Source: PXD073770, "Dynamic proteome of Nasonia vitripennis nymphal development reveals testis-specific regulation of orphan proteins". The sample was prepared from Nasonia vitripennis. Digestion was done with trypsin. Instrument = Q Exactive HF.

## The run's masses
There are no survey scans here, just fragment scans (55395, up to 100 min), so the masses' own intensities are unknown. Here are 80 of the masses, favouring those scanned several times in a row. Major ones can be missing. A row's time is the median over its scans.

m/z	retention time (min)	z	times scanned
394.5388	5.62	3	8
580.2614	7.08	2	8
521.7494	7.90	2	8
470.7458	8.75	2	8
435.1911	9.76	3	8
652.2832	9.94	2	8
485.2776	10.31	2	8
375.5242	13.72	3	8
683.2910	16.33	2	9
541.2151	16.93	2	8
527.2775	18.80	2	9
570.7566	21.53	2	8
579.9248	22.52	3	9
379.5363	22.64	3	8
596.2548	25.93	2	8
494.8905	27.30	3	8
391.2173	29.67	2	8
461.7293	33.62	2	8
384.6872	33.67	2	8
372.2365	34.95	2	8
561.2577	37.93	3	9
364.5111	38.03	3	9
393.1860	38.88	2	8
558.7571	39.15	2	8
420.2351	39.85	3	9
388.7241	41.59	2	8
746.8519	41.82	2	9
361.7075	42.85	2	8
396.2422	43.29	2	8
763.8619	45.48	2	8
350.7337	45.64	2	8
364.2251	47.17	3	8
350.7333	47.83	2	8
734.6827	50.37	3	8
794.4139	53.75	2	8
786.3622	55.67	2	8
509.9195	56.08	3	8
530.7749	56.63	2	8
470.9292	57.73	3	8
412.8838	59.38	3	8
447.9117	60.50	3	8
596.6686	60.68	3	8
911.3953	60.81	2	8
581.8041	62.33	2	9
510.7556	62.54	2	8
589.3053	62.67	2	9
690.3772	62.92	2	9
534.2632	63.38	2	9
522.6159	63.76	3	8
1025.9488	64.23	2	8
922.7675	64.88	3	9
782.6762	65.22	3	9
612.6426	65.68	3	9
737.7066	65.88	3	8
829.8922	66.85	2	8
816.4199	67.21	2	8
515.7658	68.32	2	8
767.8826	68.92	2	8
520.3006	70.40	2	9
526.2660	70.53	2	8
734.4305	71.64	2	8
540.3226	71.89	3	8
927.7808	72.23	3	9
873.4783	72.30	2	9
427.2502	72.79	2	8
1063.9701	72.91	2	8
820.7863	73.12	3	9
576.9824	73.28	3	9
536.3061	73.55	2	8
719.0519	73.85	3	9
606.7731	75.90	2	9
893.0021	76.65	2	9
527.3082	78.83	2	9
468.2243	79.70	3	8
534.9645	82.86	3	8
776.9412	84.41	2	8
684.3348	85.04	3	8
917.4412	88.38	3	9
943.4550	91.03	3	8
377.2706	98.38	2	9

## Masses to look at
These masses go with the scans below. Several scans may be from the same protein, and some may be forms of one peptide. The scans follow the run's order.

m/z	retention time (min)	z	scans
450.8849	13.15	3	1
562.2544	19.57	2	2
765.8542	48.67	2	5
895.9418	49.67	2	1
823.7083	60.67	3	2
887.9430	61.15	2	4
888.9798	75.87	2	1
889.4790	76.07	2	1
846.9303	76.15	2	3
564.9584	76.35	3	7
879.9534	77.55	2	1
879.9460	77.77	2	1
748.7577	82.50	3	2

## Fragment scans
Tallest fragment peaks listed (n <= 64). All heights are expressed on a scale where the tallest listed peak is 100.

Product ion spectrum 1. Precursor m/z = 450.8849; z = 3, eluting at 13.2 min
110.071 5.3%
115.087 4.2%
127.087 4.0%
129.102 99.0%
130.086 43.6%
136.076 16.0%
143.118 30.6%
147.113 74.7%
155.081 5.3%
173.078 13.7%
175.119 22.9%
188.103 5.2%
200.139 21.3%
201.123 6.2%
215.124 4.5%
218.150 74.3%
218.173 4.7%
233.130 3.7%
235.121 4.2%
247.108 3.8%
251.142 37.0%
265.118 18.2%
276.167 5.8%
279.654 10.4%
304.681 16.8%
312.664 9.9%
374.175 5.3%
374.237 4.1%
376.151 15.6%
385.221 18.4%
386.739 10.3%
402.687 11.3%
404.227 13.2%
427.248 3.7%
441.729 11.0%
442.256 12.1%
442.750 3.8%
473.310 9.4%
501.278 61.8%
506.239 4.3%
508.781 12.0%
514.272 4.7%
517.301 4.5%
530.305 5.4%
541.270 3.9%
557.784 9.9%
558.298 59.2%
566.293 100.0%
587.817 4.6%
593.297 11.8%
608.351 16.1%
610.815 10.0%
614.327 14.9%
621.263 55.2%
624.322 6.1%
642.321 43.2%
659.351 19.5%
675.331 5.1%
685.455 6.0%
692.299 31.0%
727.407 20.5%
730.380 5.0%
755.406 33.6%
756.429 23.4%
Plausible peptides:
1. ARDYDATGPQTR [0.99]
Marked peaks:
  136.076 Y immonium
  175.119 y1
  251.142 y4++
  276.167 y2
  279.654 y5++
  404.227 y3
  501.278 y4
  506.239 b4
  541.270 y5-NH3
  558.298 y5
  621.263 b5
  642.321 y6-NH3
  659.351 y6
  692.299 b6
  730.380 y7

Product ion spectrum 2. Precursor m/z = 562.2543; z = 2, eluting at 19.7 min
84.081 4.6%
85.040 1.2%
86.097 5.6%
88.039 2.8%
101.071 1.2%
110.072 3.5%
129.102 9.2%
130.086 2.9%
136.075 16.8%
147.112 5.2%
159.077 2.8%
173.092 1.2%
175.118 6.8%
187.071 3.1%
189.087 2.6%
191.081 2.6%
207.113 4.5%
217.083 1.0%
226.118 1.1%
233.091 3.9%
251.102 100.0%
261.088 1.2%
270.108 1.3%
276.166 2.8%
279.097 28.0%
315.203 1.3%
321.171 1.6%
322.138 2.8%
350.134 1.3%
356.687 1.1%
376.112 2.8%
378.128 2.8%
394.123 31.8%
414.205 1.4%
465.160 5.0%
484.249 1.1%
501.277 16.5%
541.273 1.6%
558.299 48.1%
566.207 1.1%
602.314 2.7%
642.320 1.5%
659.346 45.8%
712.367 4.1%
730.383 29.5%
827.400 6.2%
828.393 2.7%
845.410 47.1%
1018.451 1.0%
Relative to scan 1, the neutral mass is about 227.14 Da lighter. Recurring here: that scan's y1, y2, y4, y5, y6 and y7. Shifted by that mass: that scan's b4 to 279.097 (b2 here), b5 to 394.123 (b3 here), b6 to 465.160 (b4 here).
Plausible peptides:
1. DYDATGPQTR [0.99]
Marked peaks:
  88.039 a1
  101.071 Q immonium
  136.075 Y immonium
  159.077 TG internal
  173.092 AT internal
  175.118 y1
  187.071 DA internal
  226.118 PQ internal
  251.102 a2
  261.088 b2-H2O
  276.166 y2
  279.097 b2
  321.171 y6-H2O++
  350.134 YDA internal
  356.687 y7-H2O++
  376.112 b3-H2O
  394.123 b3
  414.205 y8-H2O++
  465.160 b4
  484.249 y4-NH3
  501.277 y4
  541.273 y5-NH3
  558.299 y5
  566.207 b5
  642.320 y6-NH3
  659.346 y6
  712.367 y7-H2O
  730.383 y7
  827.400 y8-H2O
  845.410 y8

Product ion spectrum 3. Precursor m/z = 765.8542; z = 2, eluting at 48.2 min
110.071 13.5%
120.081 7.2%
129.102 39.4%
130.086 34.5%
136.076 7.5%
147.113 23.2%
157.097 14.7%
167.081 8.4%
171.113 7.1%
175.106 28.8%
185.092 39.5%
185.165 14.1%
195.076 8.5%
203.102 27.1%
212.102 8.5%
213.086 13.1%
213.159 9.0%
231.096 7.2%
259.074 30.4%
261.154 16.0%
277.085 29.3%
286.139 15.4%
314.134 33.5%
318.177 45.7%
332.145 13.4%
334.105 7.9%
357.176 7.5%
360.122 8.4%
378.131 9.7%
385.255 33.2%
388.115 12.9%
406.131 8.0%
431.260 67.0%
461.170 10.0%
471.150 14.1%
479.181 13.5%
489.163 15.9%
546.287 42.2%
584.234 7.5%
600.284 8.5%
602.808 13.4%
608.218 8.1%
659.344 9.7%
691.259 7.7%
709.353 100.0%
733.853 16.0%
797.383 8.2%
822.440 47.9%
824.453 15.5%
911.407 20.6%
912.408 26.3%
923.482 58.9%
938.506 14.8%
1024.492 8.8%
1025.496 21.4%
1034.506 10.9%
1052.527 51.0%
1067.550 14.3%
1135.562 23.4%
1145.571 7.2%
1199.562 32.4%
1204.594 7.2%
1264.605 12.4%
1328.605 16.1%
Plausible peptides:
1. TTEM[+15.9949]ETIYDLGNK [0.99]
Marked peaks:
  129.102 y1-H2O
  130.086 y1-NH3
  136.076 Y immonium
  147.113 y1
  171.113 LG internal
  175.106 a2
  185.092 b2-H2O
  203.102 b2
  213.086 TE-H2O internal
  231.096 TE internal
  259.074 EM[+15.9949]-H2O internal
  261.154 y2
  277.085 EM[+15.9949] internal
  286.139 DLG internal
  314.134 b3-H2O
  318.177 y3
  332.145 b3
  360.122 TEM[+15.9949]-H2O internal
  378.131 TEM[+15.9949] internal
  388.115 EM[+15.9949]E-H2O internal
  406.131 EM[+15.9949]E internal
  431.260 y4
  461.170 b4-H2O
  479.181 b4
  546.287 y5
  600.284 y10++
  608.218 b5
  691.259 b6-H2O
  709.353 y6
  733.853 prec-CH4SO++
  822.440 y7
  923.482 y8
  1034.506 y9-H2O
  1052.527 y9
  1135.562 y10-CH4SO
  1199.562 y10
  1264.605 y11-CH4SO
  1328.605 y11

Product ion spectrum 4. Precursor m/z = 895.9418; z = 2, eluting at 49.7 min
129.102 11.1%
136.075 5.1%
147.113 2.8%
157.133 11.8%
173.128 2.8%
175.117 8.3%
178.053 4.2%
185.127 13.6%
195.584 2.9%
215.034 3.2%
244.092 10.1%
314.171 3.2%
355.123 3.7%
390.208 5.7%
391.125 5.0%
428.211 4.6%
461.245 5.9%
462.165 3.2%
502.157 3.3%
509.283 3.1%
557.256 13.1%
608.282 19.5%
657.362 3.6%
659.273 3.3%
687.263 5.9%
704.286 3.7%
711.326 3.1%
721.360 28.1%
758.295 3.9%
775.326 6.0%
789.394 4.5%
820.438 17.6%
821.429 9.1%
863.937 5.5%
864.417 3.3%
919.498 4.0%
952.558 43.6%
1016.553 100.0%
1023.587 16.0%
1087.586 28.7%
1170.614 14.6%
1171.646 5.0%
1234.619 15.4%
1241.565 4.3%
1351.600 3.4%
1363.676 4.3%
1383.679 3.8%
Plausible peptides:
1. ALENEM[+15.9949]APVVIM[+15.9949]ATNR [0.99]
Marked peaks:
  157.133 a2
  175.117 y1
  185.127 b2
  244.092 EN internal
  314.171 b3
  390.208 y3
  391.125 NEM[+15.9949] internal
  428.211 b4
  461.245 y4
  462.165 NEM[+15.9949]A internal
  557.256 b5
  608.282 y5
  657.362 y6-CH4SO
  687.263 b6-NH3
  704.286 b6
  711.326 b7-CH4SO
  721.360 y6
  758.295 b7-NH3
  775.326 b7
  820.438 y7
  863.937 prec-CH4SO++
  919.498 y8
  952.558 y9-CH4SO
  1016.553 y9
  1023.587 y10-CH4SO
  1087.586 y10
  1234.619 y11
  1363.676 y12
  1383.679 b13-H2O

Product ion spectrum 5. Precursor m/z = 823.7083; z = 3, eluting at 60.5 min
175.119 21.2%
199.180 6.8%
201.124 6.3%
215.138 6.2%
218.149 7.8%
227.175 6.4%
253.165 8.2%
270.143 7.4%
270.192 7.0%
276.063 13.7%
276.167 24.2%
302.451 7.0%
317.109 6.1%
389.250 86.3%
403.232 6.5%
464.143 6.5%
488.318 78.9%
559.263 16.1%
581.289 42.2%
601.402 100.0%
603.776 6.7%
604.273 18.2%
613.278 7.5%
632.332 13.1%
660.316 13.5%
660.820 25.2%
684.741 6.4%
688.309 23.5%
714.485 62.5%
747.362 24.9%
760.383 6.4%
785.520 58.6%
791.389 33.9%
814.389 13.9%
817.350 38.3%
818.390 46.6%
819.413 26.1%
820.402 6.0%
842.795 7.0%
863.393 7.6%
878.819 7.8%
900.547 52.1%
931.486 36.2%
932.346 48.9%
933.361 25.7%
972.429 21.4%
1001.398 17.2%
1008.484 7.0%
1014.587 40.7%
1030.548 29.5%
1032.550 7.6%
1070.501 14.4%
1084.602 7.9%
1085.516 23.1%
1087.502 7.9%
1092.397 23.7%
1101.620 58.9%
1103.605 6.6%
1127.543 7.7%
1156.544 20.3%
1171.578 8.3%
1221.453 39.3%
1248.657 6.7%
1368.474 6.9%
Plausible peptides:
1. IRC[+57.0215]EEEDC[+57.0215]EM[+15.9949]SNDALLVLTR [0.99]
Marked peaks:
  175.119 y1
  199.180 LL-CO internal
  215.138 LT internal
  227.175 LL internal
  253.165 b2-NH3
  270.192 b2
  276.063 DC[+57.0215] internal
  276.167 y2
  317.109 SND internal
  389.250 y3
  464.143 M[+15.9949]SND internal
  488.318 y4
  559.263 b4
  601.402 y5
  684.741 b10++
  688.309 b5
  714.485 y6
  785.520 y7
  817.350 b6
  842.795 b13++
  900.547 y8
  1014.587 y9
  1084.602 y10-NH3
  1092.397 b8
  1101.620 y10
  1221.453 b9
  1248.657 y11
  1368.474 b10

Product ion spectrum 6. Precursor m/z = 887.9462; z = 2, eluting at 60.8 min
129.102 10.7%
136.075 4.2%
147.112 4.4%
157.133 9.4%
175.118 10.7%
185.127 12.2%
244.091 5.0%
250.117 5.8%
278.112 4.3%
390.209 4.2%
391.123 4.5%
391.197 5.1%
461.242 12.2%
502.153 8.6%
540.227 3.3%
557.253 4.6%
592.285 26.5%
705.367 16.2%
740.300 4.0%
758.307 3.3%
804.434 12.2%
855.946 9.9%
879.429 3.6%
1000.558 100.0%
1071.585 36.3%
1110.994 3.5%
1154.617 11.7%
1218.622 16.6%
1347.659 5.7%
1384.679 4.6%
Against scan 4, this peptide measures about 15.99 Da lighter. Shared peaks include scan 4's b2, b5, y1, y3 and y4. Moved by the same mass: scan 4's y5 to 592.285, y6 to 705.367, y7 to 804.434, y9 to 1000.558, y10 to 1071.585.
Plausible peptides:
1. ALENEM[+15.9949]APVVIMATNR [0.99]
Marked peaks:
  157.133 a2
  175.118 y1
  185.127 b2
  244.091 EN internal
  390.209 y3
  391.123 NEM[+15.9949] internal
  461.242 y4
  540.227 b5-NH3
  557.253 b5
  592.285 y5
  705.367 y6
  758.307 b7-NH3
  804.434 y7
  879.429 prec-NH3++
  1000.558 y9
  1071.585 y10
  1218.622 y11
  1347.659 y12

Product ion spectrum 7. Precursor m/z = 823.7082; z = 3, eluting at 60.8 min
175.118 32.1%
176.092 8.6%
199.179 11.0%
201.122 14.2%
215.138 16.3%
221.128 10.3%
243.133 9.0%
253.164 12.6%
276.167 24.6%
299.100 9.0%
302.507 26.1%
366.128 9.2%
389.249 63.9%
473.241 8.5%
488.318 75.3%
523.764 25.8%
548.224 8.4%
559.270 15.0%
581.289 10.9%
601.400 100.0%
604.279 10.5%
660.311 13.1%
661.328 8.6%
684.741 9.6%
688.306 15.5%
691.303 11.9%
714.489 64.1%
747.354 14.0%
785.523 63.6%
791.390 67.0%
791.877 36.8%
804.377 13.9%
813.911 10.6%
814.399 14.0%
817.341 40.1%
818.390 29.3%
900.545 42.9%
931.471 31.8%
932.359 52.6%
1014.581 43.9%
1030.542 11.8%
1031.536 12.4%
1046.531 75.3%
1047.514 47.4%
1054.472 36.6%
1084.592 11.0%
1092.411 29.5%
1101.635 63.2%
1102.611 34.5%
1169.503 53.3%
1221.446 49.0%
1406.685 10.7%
The same precursor as scan 5 and at about the same time. Recurring here: that scan's y3, y4, y5, y6, y7, y8, y9 and y10.
Plausible peptides:
1. IRC[+57.0215]EEEDC[+57.0215]EM[+15.9949]SNDALLVLTR [0.99]
Marked peaks:
  175.118 y1
  215.138 LT internal
  253.164 b2-NH3
  276.167 y2
  389.249 y3
  488.318 y4
  559.270 b4
  601.400 y5
  660.311 a5
  684.741 b10++
  688.306 b5
  714.489 y6
  785.523 y7
  817.341 b6
  900.545 y8
  1014.581 y9
  1084.592 y10-NH3
  1092.411 b8
  1101.635 y10
  1169.503 y19-H2O++
  1221.446 b9

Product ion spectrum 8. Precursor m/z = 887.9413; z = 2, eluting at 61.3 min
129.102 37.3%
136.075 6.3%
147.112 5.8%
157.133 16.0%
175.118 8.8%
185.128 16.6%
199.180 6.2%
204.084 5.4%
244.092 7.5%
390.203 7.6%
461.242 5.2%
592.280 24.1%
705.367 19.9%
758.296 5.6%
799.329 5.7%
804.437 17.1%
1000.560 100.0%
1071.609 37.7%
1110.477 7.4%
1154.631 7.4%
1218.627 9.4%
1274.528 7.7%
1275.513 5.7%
Same precursor as scan 6 and at about the same time. Recurring here: scan 6's y3, y4, y5, y6, y7, y9, y10 and y11.
Plausible peptides:
1. ALENEM[+15.9949]APVVIMATNR [0.99]
Marked peaks:
  157.133 a2
  175.118 y1
  185.128 b2
  244.092 EN internal
  390.203 y3
  461.242 y4
  592.280 y5
  705.367 y6
  758.296 b7-NH3
  804.437 y7
  1000.560 y9
  1071.609 y10
  1154.631 y11-CH4SO
  1218.627 y11

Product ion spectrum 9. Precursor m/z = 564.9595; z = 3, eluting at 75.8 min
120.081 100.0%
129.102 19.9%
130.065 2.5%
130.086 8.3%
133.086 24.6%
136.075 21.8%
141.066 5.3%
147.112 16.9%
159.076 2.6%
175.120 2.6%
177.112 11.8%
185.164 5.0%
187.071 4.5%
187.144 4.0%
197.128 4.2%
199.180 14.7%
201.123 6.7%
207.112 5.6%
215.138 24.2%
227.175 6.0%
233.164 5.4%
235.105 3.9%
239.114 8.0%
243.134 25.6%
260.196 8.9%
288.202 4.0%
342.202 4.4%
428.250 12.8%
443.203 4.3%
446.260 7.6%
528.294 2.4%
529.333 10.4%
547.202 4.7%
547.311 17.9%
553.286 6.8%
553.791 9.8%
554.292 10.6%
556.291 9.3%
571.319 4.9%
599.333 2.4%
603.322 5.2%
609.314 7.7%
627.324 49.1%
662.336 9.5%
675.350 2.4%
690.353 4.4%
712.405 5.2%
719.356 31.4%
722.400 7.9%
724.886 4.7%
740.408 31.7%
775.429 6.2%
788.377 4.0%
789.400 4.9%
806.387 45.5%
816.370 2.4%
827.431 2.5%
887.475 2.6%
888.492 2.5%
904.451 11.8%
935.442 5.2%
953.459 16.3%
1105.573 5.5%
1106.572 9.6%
Plausible peptides:
1. THGFLALFSGDTGEIK [0.99]
Marked peaks:
  120.081 F immonium
  129.102 y1-H2O
  130.086 y1-NH3
  141.066 TG-H2O internal
  147.112 y1
  159.076 TG internal
  187.071 GE internal
  207.112 FS-CO internal
  215.138 EI-CO internal
  235.105 FS internal
  239.114 b2
  243.134 EI internal
  260.196 y2
  428.250 y4-H2O
  443.203 b4
  446.260 y4
  528.294 a5
  547.311 y5
  556.291 b5
  599.333 a6
  609.314 b6-H2O
  627.324 b6
  662.336 y6
  719.356 y7
  722.400 b7-H2O
  740.408 b7
  788.377 y8-H2O
  806.387 y8
  887.475 b8
  935.442 y9-H2O
  953.459 y9

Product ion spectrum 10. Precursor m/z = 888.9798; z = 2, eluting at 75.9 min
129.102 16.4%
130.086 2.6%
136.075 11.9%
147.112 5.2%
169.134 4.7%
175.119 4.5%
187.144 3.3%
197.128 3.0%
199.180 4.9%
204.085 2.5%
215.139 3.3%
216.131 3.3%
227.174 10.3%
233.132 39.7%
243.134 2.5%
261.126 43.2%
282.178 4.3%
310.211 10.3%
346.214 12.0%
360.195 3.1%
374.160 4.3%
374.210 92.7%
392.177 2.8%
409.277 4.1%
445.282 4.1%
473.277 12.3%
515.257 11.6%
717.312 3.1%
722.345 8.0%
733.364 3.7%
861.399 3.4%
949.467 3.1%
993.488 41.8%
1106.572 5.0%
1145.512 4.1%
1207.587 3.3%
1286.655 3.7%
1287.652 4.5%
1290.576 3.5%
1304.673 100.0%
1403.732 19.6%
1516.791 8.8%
Plausible peptides:
1. M[+15.9949]IIVPTIPYQESELK [0.99]
Marked peaks:
  129.102 y1-H2O
  130.086 y1-NH3
  136.075 Y immonium
  147.112 y1
  187.144 TI-CO internal
  197.128 b2-CH4SO
  199.180 II-CO internal
  215.139 TI internal
  227.174 II internal
  233.132 a2
  243.134 EL internal
  261.126 b2
  310.211 b3-CH4SO
  346.214 a3
  374.210 b3
  409.277 b4-CH4SO
  445.282 a4
  473.277 b4
  733.364 y6
  993.488 y8
  1106.572 y9
  1286.655 y11-H2O
  1287.652 y11-NH3
  1304.673 y11
  1403.732 y12

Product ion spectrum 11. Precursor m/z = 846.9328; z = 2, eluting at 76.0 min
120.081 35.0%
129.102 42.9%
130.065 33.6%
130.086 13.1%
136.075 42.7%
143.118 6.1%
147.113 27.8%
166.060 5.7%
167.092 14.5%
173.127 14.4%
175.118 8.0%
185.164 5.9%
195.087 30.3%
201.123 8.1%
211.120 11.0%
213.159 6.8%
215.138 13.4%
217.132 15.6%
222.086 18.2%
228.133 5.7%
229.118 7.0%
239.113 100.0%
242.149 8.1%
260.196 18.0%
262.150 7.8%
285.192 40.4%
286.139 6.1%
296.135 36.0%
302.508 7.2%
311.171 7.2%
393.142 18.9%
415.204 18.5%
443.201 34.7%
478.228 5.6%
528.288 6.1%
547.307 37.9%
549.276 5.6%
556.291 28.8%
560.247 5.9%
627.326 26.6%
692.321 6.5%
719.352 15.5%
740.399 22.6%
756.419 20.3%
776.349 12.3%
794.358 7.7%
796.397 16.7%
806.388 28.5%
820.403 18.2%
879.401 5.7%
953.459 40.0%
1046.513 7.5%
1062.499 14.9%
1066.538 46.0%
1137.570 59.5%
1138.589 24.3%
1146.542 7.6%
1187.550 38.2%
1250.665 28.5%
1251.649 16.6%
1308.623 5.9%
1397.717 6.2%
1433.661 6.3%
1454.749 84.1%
Same neutral mass as scan 9, in a different charge state and at about the same time. Shared peaks include scan 9's b6, b7, y1, y2, y5, y7, y8 and y9.
Plausible peptides:
1. THGFLALFSGDTGEIK [0.99]
Marked peaks:
  120.081 F immonium
  129.102 y1-H2O
  130.086 y1-NH3
  147.113 y1
  167.092 HG-CO internal
  195.087 HG internal
  211.120 a2
  239.113 b2
  260.196 y2
  296.135 b3
  415.204 a4
  443.201 b4
  528.288 a5
  547.307 y5
  556.291 b5
  627.326 b6
  719.352 y7
  740.399 b7
  796.397 y15++
  806.388 y8
  953.459 y9
  1066.538 y10
  1137.570 y11
  1146.542 b11
  1250.665 y12
  1397.717 y13
  1433.661 b14
  1454.749 y14

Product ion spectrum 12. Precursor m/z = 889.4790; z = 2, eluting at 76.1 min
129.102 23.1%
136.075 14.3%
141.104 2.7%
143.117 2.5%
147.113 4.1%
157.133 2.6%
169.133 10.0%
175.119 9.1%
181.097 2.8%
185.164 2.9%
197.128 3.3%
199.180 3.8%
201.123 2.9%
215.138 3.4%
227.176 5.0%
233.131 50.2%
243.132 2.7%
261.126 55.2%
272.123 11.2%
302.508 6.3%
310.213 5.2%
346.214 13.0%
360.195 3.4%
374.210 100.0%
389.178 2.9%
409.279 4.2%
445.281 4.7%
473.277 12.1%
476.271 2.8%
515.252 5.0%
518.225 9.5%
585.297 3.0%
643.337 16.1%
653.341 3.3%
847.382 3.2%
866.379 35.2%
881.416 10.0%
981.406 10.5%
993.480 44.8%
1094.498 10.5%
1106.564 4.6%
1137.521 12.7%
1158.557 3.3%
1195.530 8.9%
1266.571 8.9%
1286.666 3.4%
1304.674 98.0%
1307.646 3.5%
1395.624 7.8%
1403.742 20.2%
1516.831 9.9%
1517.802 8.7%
Plausible peptides:
1. M[+15.9949]IIVPTIPYQESELK as its M+1 isotope [0.99]
Marked peaks:
  129.102 y1-H2O
  136.075 Y immonium
  147.113 y1
  197.128 b2-CH4SO
  199.180 II-CO internal
  215.138 TI internal
  227.176 II internal
  233.131 a2
  243.132 EL internal
  261.126 b2
  310.213 b3-CH4SO
  346.214 a3
  374.210 b3
  389.178 PYQ internal
  409.279 b4-CH4SO
  445.281 a4
  473.277 b4
  476.271 y4
  518.225 PYQE internal
  993.480 y8
  1106.564 y9
  1286.666 y11-H2O
  1304.674 y11
  1403.742 y12
  1516.831 y13

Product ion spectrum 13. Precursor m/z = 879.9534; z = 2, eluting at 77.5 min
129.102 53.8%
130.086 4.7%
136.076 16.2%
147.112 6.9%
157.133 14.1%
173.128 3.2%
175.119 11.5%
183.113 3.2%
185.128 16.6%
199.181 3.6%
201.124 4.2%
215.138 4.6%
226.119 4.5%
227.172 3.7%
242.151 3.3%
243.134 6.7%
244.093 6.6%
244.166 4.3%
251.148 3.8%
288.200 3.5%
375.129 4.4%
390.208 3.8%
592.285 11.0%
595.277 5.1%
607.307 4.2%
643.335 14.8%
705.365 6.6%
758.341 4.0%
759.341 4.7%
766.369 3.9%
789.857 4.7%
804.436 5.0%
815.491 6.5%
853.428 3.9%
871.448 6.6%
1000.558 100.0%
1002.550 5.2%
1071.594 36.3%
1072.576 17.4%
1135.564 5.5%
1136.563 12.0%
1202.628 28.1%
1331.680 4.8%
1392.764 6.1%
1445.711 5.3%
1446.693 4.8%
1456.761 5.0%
Relative to scan 8, this peptide measures about 15.98 Da lighter. Recurring here: that scan's b2, y1, y3, y5, y6, y7, y9 and y10. Shifted by that mass: that scan's y11 to 1202.628.
Plausible peptides:
1. ALENEMAPVVIMATNR [0.90]
Marked peaks:
  157.133 a2
  175.119 y1
  185.128 b2
  215.138 LE-CO internal
  243.134 LE internal
  244.093 EN internal
  375.129 NEM internal
  390.208 y3
  592.285 y5
  705.365 y6
  759.341 b7
  804.436 y7
  1000.558 y9
  1071.594 y10
  1202.628 y11
  1331.680 y12
  1445.711 y13

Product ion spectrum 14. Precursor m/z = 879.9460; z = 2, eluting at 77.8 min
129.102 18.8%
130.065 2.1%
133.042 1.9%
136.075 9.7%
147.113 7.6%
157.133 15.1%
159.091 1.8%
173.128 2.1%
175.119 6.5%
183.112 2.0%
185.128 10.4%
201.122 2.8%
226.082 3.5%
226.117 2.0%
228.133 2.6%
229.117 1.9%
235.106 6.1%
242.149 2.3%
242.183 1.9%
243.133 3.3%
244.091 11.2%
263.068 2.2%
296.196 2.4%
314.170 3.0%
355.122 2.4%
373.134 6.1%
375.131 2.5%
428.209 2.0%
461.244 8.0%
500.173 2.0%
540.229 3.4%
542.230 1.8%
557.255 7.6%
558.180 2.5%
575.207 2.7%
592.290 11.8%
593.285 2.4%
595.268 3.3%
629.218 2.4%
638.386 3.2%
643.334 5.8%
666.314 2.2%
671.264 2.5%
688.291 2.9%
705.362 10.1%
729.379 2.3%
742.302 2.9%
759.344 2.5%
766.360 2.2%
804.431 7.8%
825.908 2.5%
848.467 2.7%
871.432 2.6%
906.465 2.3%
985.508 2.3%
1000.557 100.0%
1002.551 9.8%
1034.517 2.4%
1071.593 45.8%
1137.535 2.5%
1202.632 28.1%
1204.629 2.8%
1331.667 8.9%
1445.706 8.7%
Same precursor as scan 13 and at about the same time. The peaks in common include that scan's y5, y6, y7, y9, y10, y11, y12 and y13.
Plausible peptides:
1. ALENEMAPVVIMATNR [0.99]
Marked peaks:
  157.133 a2
  175.119 y1
  185.128 b2
  226.082 EN-H2O internal
  243.133 LE internal
  244.091 EN internal
  296.196 PVV internal
  314.170 b3
  355.122 ENE-H2O internal
  373.134 ENE internal
  375.131 NEM internal
  428.209 b4
  461.244 y4
  540.229 b5-NH3
  557.255 b5
  592.290 y5
  671.264 b6-NH3
  688.291 b6
  705.362 y6
  742.302 b7-NH3
  759.344 b7
  804.431 y7
  871.432 prec-NH3++
  1000.557 y9
  1071.593 y10
  1202.632 y11
  1331.667 y12
  1445.706 y13

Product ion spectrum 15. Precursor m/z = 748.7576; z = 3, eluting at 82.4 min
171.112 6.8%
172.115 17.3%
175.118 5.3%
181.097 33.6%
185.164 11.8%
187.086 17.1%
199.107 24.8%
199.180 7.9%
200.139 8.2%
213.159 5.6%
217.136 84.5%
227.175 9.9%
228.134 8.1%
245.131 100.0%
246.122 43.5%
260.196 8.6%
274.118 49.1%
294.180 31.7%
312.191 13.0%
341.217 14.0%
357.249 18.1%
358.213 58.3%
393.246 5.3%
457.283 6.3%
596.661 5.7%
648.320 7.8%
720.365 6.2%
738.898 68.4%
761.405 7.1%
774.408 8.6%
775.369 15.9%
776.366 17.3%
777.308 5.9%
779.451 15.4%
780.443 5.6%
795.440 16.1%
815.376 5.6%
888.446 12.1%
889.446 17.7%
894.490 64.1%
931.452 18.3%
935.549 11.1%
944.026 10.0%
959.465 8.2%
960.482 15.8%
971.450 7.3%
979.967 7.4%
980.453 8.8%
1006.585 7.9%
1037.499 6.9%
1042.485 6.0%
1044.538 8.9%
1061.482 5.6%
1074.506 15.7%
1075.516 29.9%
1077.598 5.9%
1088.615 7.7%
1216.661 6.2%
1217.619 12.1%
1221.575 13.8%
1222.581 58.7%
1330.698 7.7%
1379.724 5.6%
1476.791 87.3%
Plausible peptides:
1. MIIVPTIPYQESELKEILK [0.99]
Marked peaks:
  171.112 PT-CO internal
  181.097 PT-H2O internal
  185.164 IV-CO internal
  199.107 PT internal
  199.180 II-CO internal
  213.159 IV internal
  217.136 a2
  227.175 II internal
  245.131 b2
  260.196 y2
  294.180 PTI-H2O internal
  312.191 PTI internal
  358.213 b3
  457.283 b4
  738.898 y12++
  795.440 y13++
  894.490 y15++
  944.026 y16++
  1088.615 y9
  1379.724 y11
  1476.791 y12

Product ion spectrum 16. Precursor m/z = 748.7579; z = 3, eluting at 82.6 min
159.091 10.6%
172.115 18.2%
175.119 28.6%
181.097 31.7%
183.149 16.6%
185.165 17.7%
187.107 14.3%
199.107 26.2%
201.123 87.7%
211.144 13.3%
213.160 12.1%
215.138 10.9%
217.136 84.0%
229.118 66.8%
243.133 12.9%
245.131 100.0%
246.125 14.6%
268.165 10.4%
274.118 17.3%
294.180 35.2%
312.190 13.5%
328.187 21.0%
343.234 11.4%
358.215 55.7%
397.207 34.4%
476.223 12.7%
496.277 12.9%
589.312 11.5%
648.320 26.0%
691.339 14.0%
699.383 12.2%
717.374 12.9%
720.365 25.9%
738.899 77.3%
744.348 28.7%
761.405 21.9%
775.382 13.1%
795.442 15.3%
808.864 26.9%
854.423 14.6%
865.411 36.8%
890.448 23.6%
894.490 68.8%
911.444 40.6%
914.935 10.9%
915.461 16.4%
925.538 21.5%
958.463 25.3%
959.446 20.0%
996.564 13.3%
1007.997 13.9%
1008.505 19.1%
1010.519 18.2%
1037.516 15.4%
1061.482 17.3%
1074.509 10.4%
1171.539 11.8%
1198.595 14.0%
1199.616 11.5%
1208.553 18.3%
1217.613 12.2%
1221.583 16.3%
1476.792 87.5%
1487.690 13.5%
The same precursor as scan 15 and at about the same time. Shared peaks include that scan's b2, b3, y12, y12++, y13++ and y15++.
Plausible peptides:
1. MIIVPTIPYQESELKEILK [0.90]
Marked peaks:
  217.136 a2
  245.131 b2
  294.180 PTI-H2O internal
  312.190 PTI internal
  358.215 b3
  738.899 y12++
  795.442 y13++
  894.490 y15++
  1476.792 y12

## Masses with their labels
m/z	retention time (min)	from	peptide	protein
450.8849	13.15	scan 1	ARDYDATGPQTR	RuvB-like helicase (A0A7M7H228)
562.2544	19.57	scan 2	DYDATGPQTR	RuvB-like helicase (A0A7M7H228)
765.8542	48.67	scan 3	TTEM[+15.9949]ETIYDLGNK	RuvB-like helicase (A0A7M7H228)
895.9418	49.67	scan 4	ALENEM[+15.9949]APVVIM[+15.9949]ATNR	RuvB-like helicase (A0A7M7H228)
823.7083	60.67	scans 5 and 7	IRC[+57.0215]EEEDC[+57.0215]EM[+15.9949]SNDALLVLTR	RuvB-like helicase (A0A7M7H228)
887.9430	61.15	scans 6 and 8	ALENEM[+15.9949]APVVIMATNR	RuvB-like helicase (A0A7M7H228)
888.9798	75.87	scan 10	M[+15.9949]IIVPTIPYQESELK	RuvB-like helicase (A0A7M7H228)
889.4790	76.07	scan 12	M[+15.9949]IIVPTIPYQESELK as its M+1 isotope	RuvB-like helicase (A0A7M7H228)
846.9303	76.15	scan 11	THGFLALFSGDTGEIK	RuvB-like helicase (A0A7M7H228)
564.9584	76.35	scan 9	THGFLALFSGDTGEIK	RuvB-like helicase (A0A7M7H228)
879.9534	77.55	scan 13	ALENEMAPVVIMATNR	RuvB-like helicase (A0A7M7H228)
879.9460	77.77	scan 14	ALENEMAPVVIMATNR	RuvB-like helicase (A0A7M7H228)
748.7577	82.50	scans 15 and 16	MIIVPTIPYQESELKEILK	RuvB-like helicase (A0A7M7H228)

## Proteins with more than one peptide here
- Scans 1, 2, 3, 4, 5, 6, 7, 8, 9, 10, 11, 12, 13, 14, 15 and 16: 8 peptides of RuvB-like helicase (100122898, A0A7M7H228). These scans cover residues 169-181, 216-227, 258-273, 319-334 and 358-396 of its 468 residues.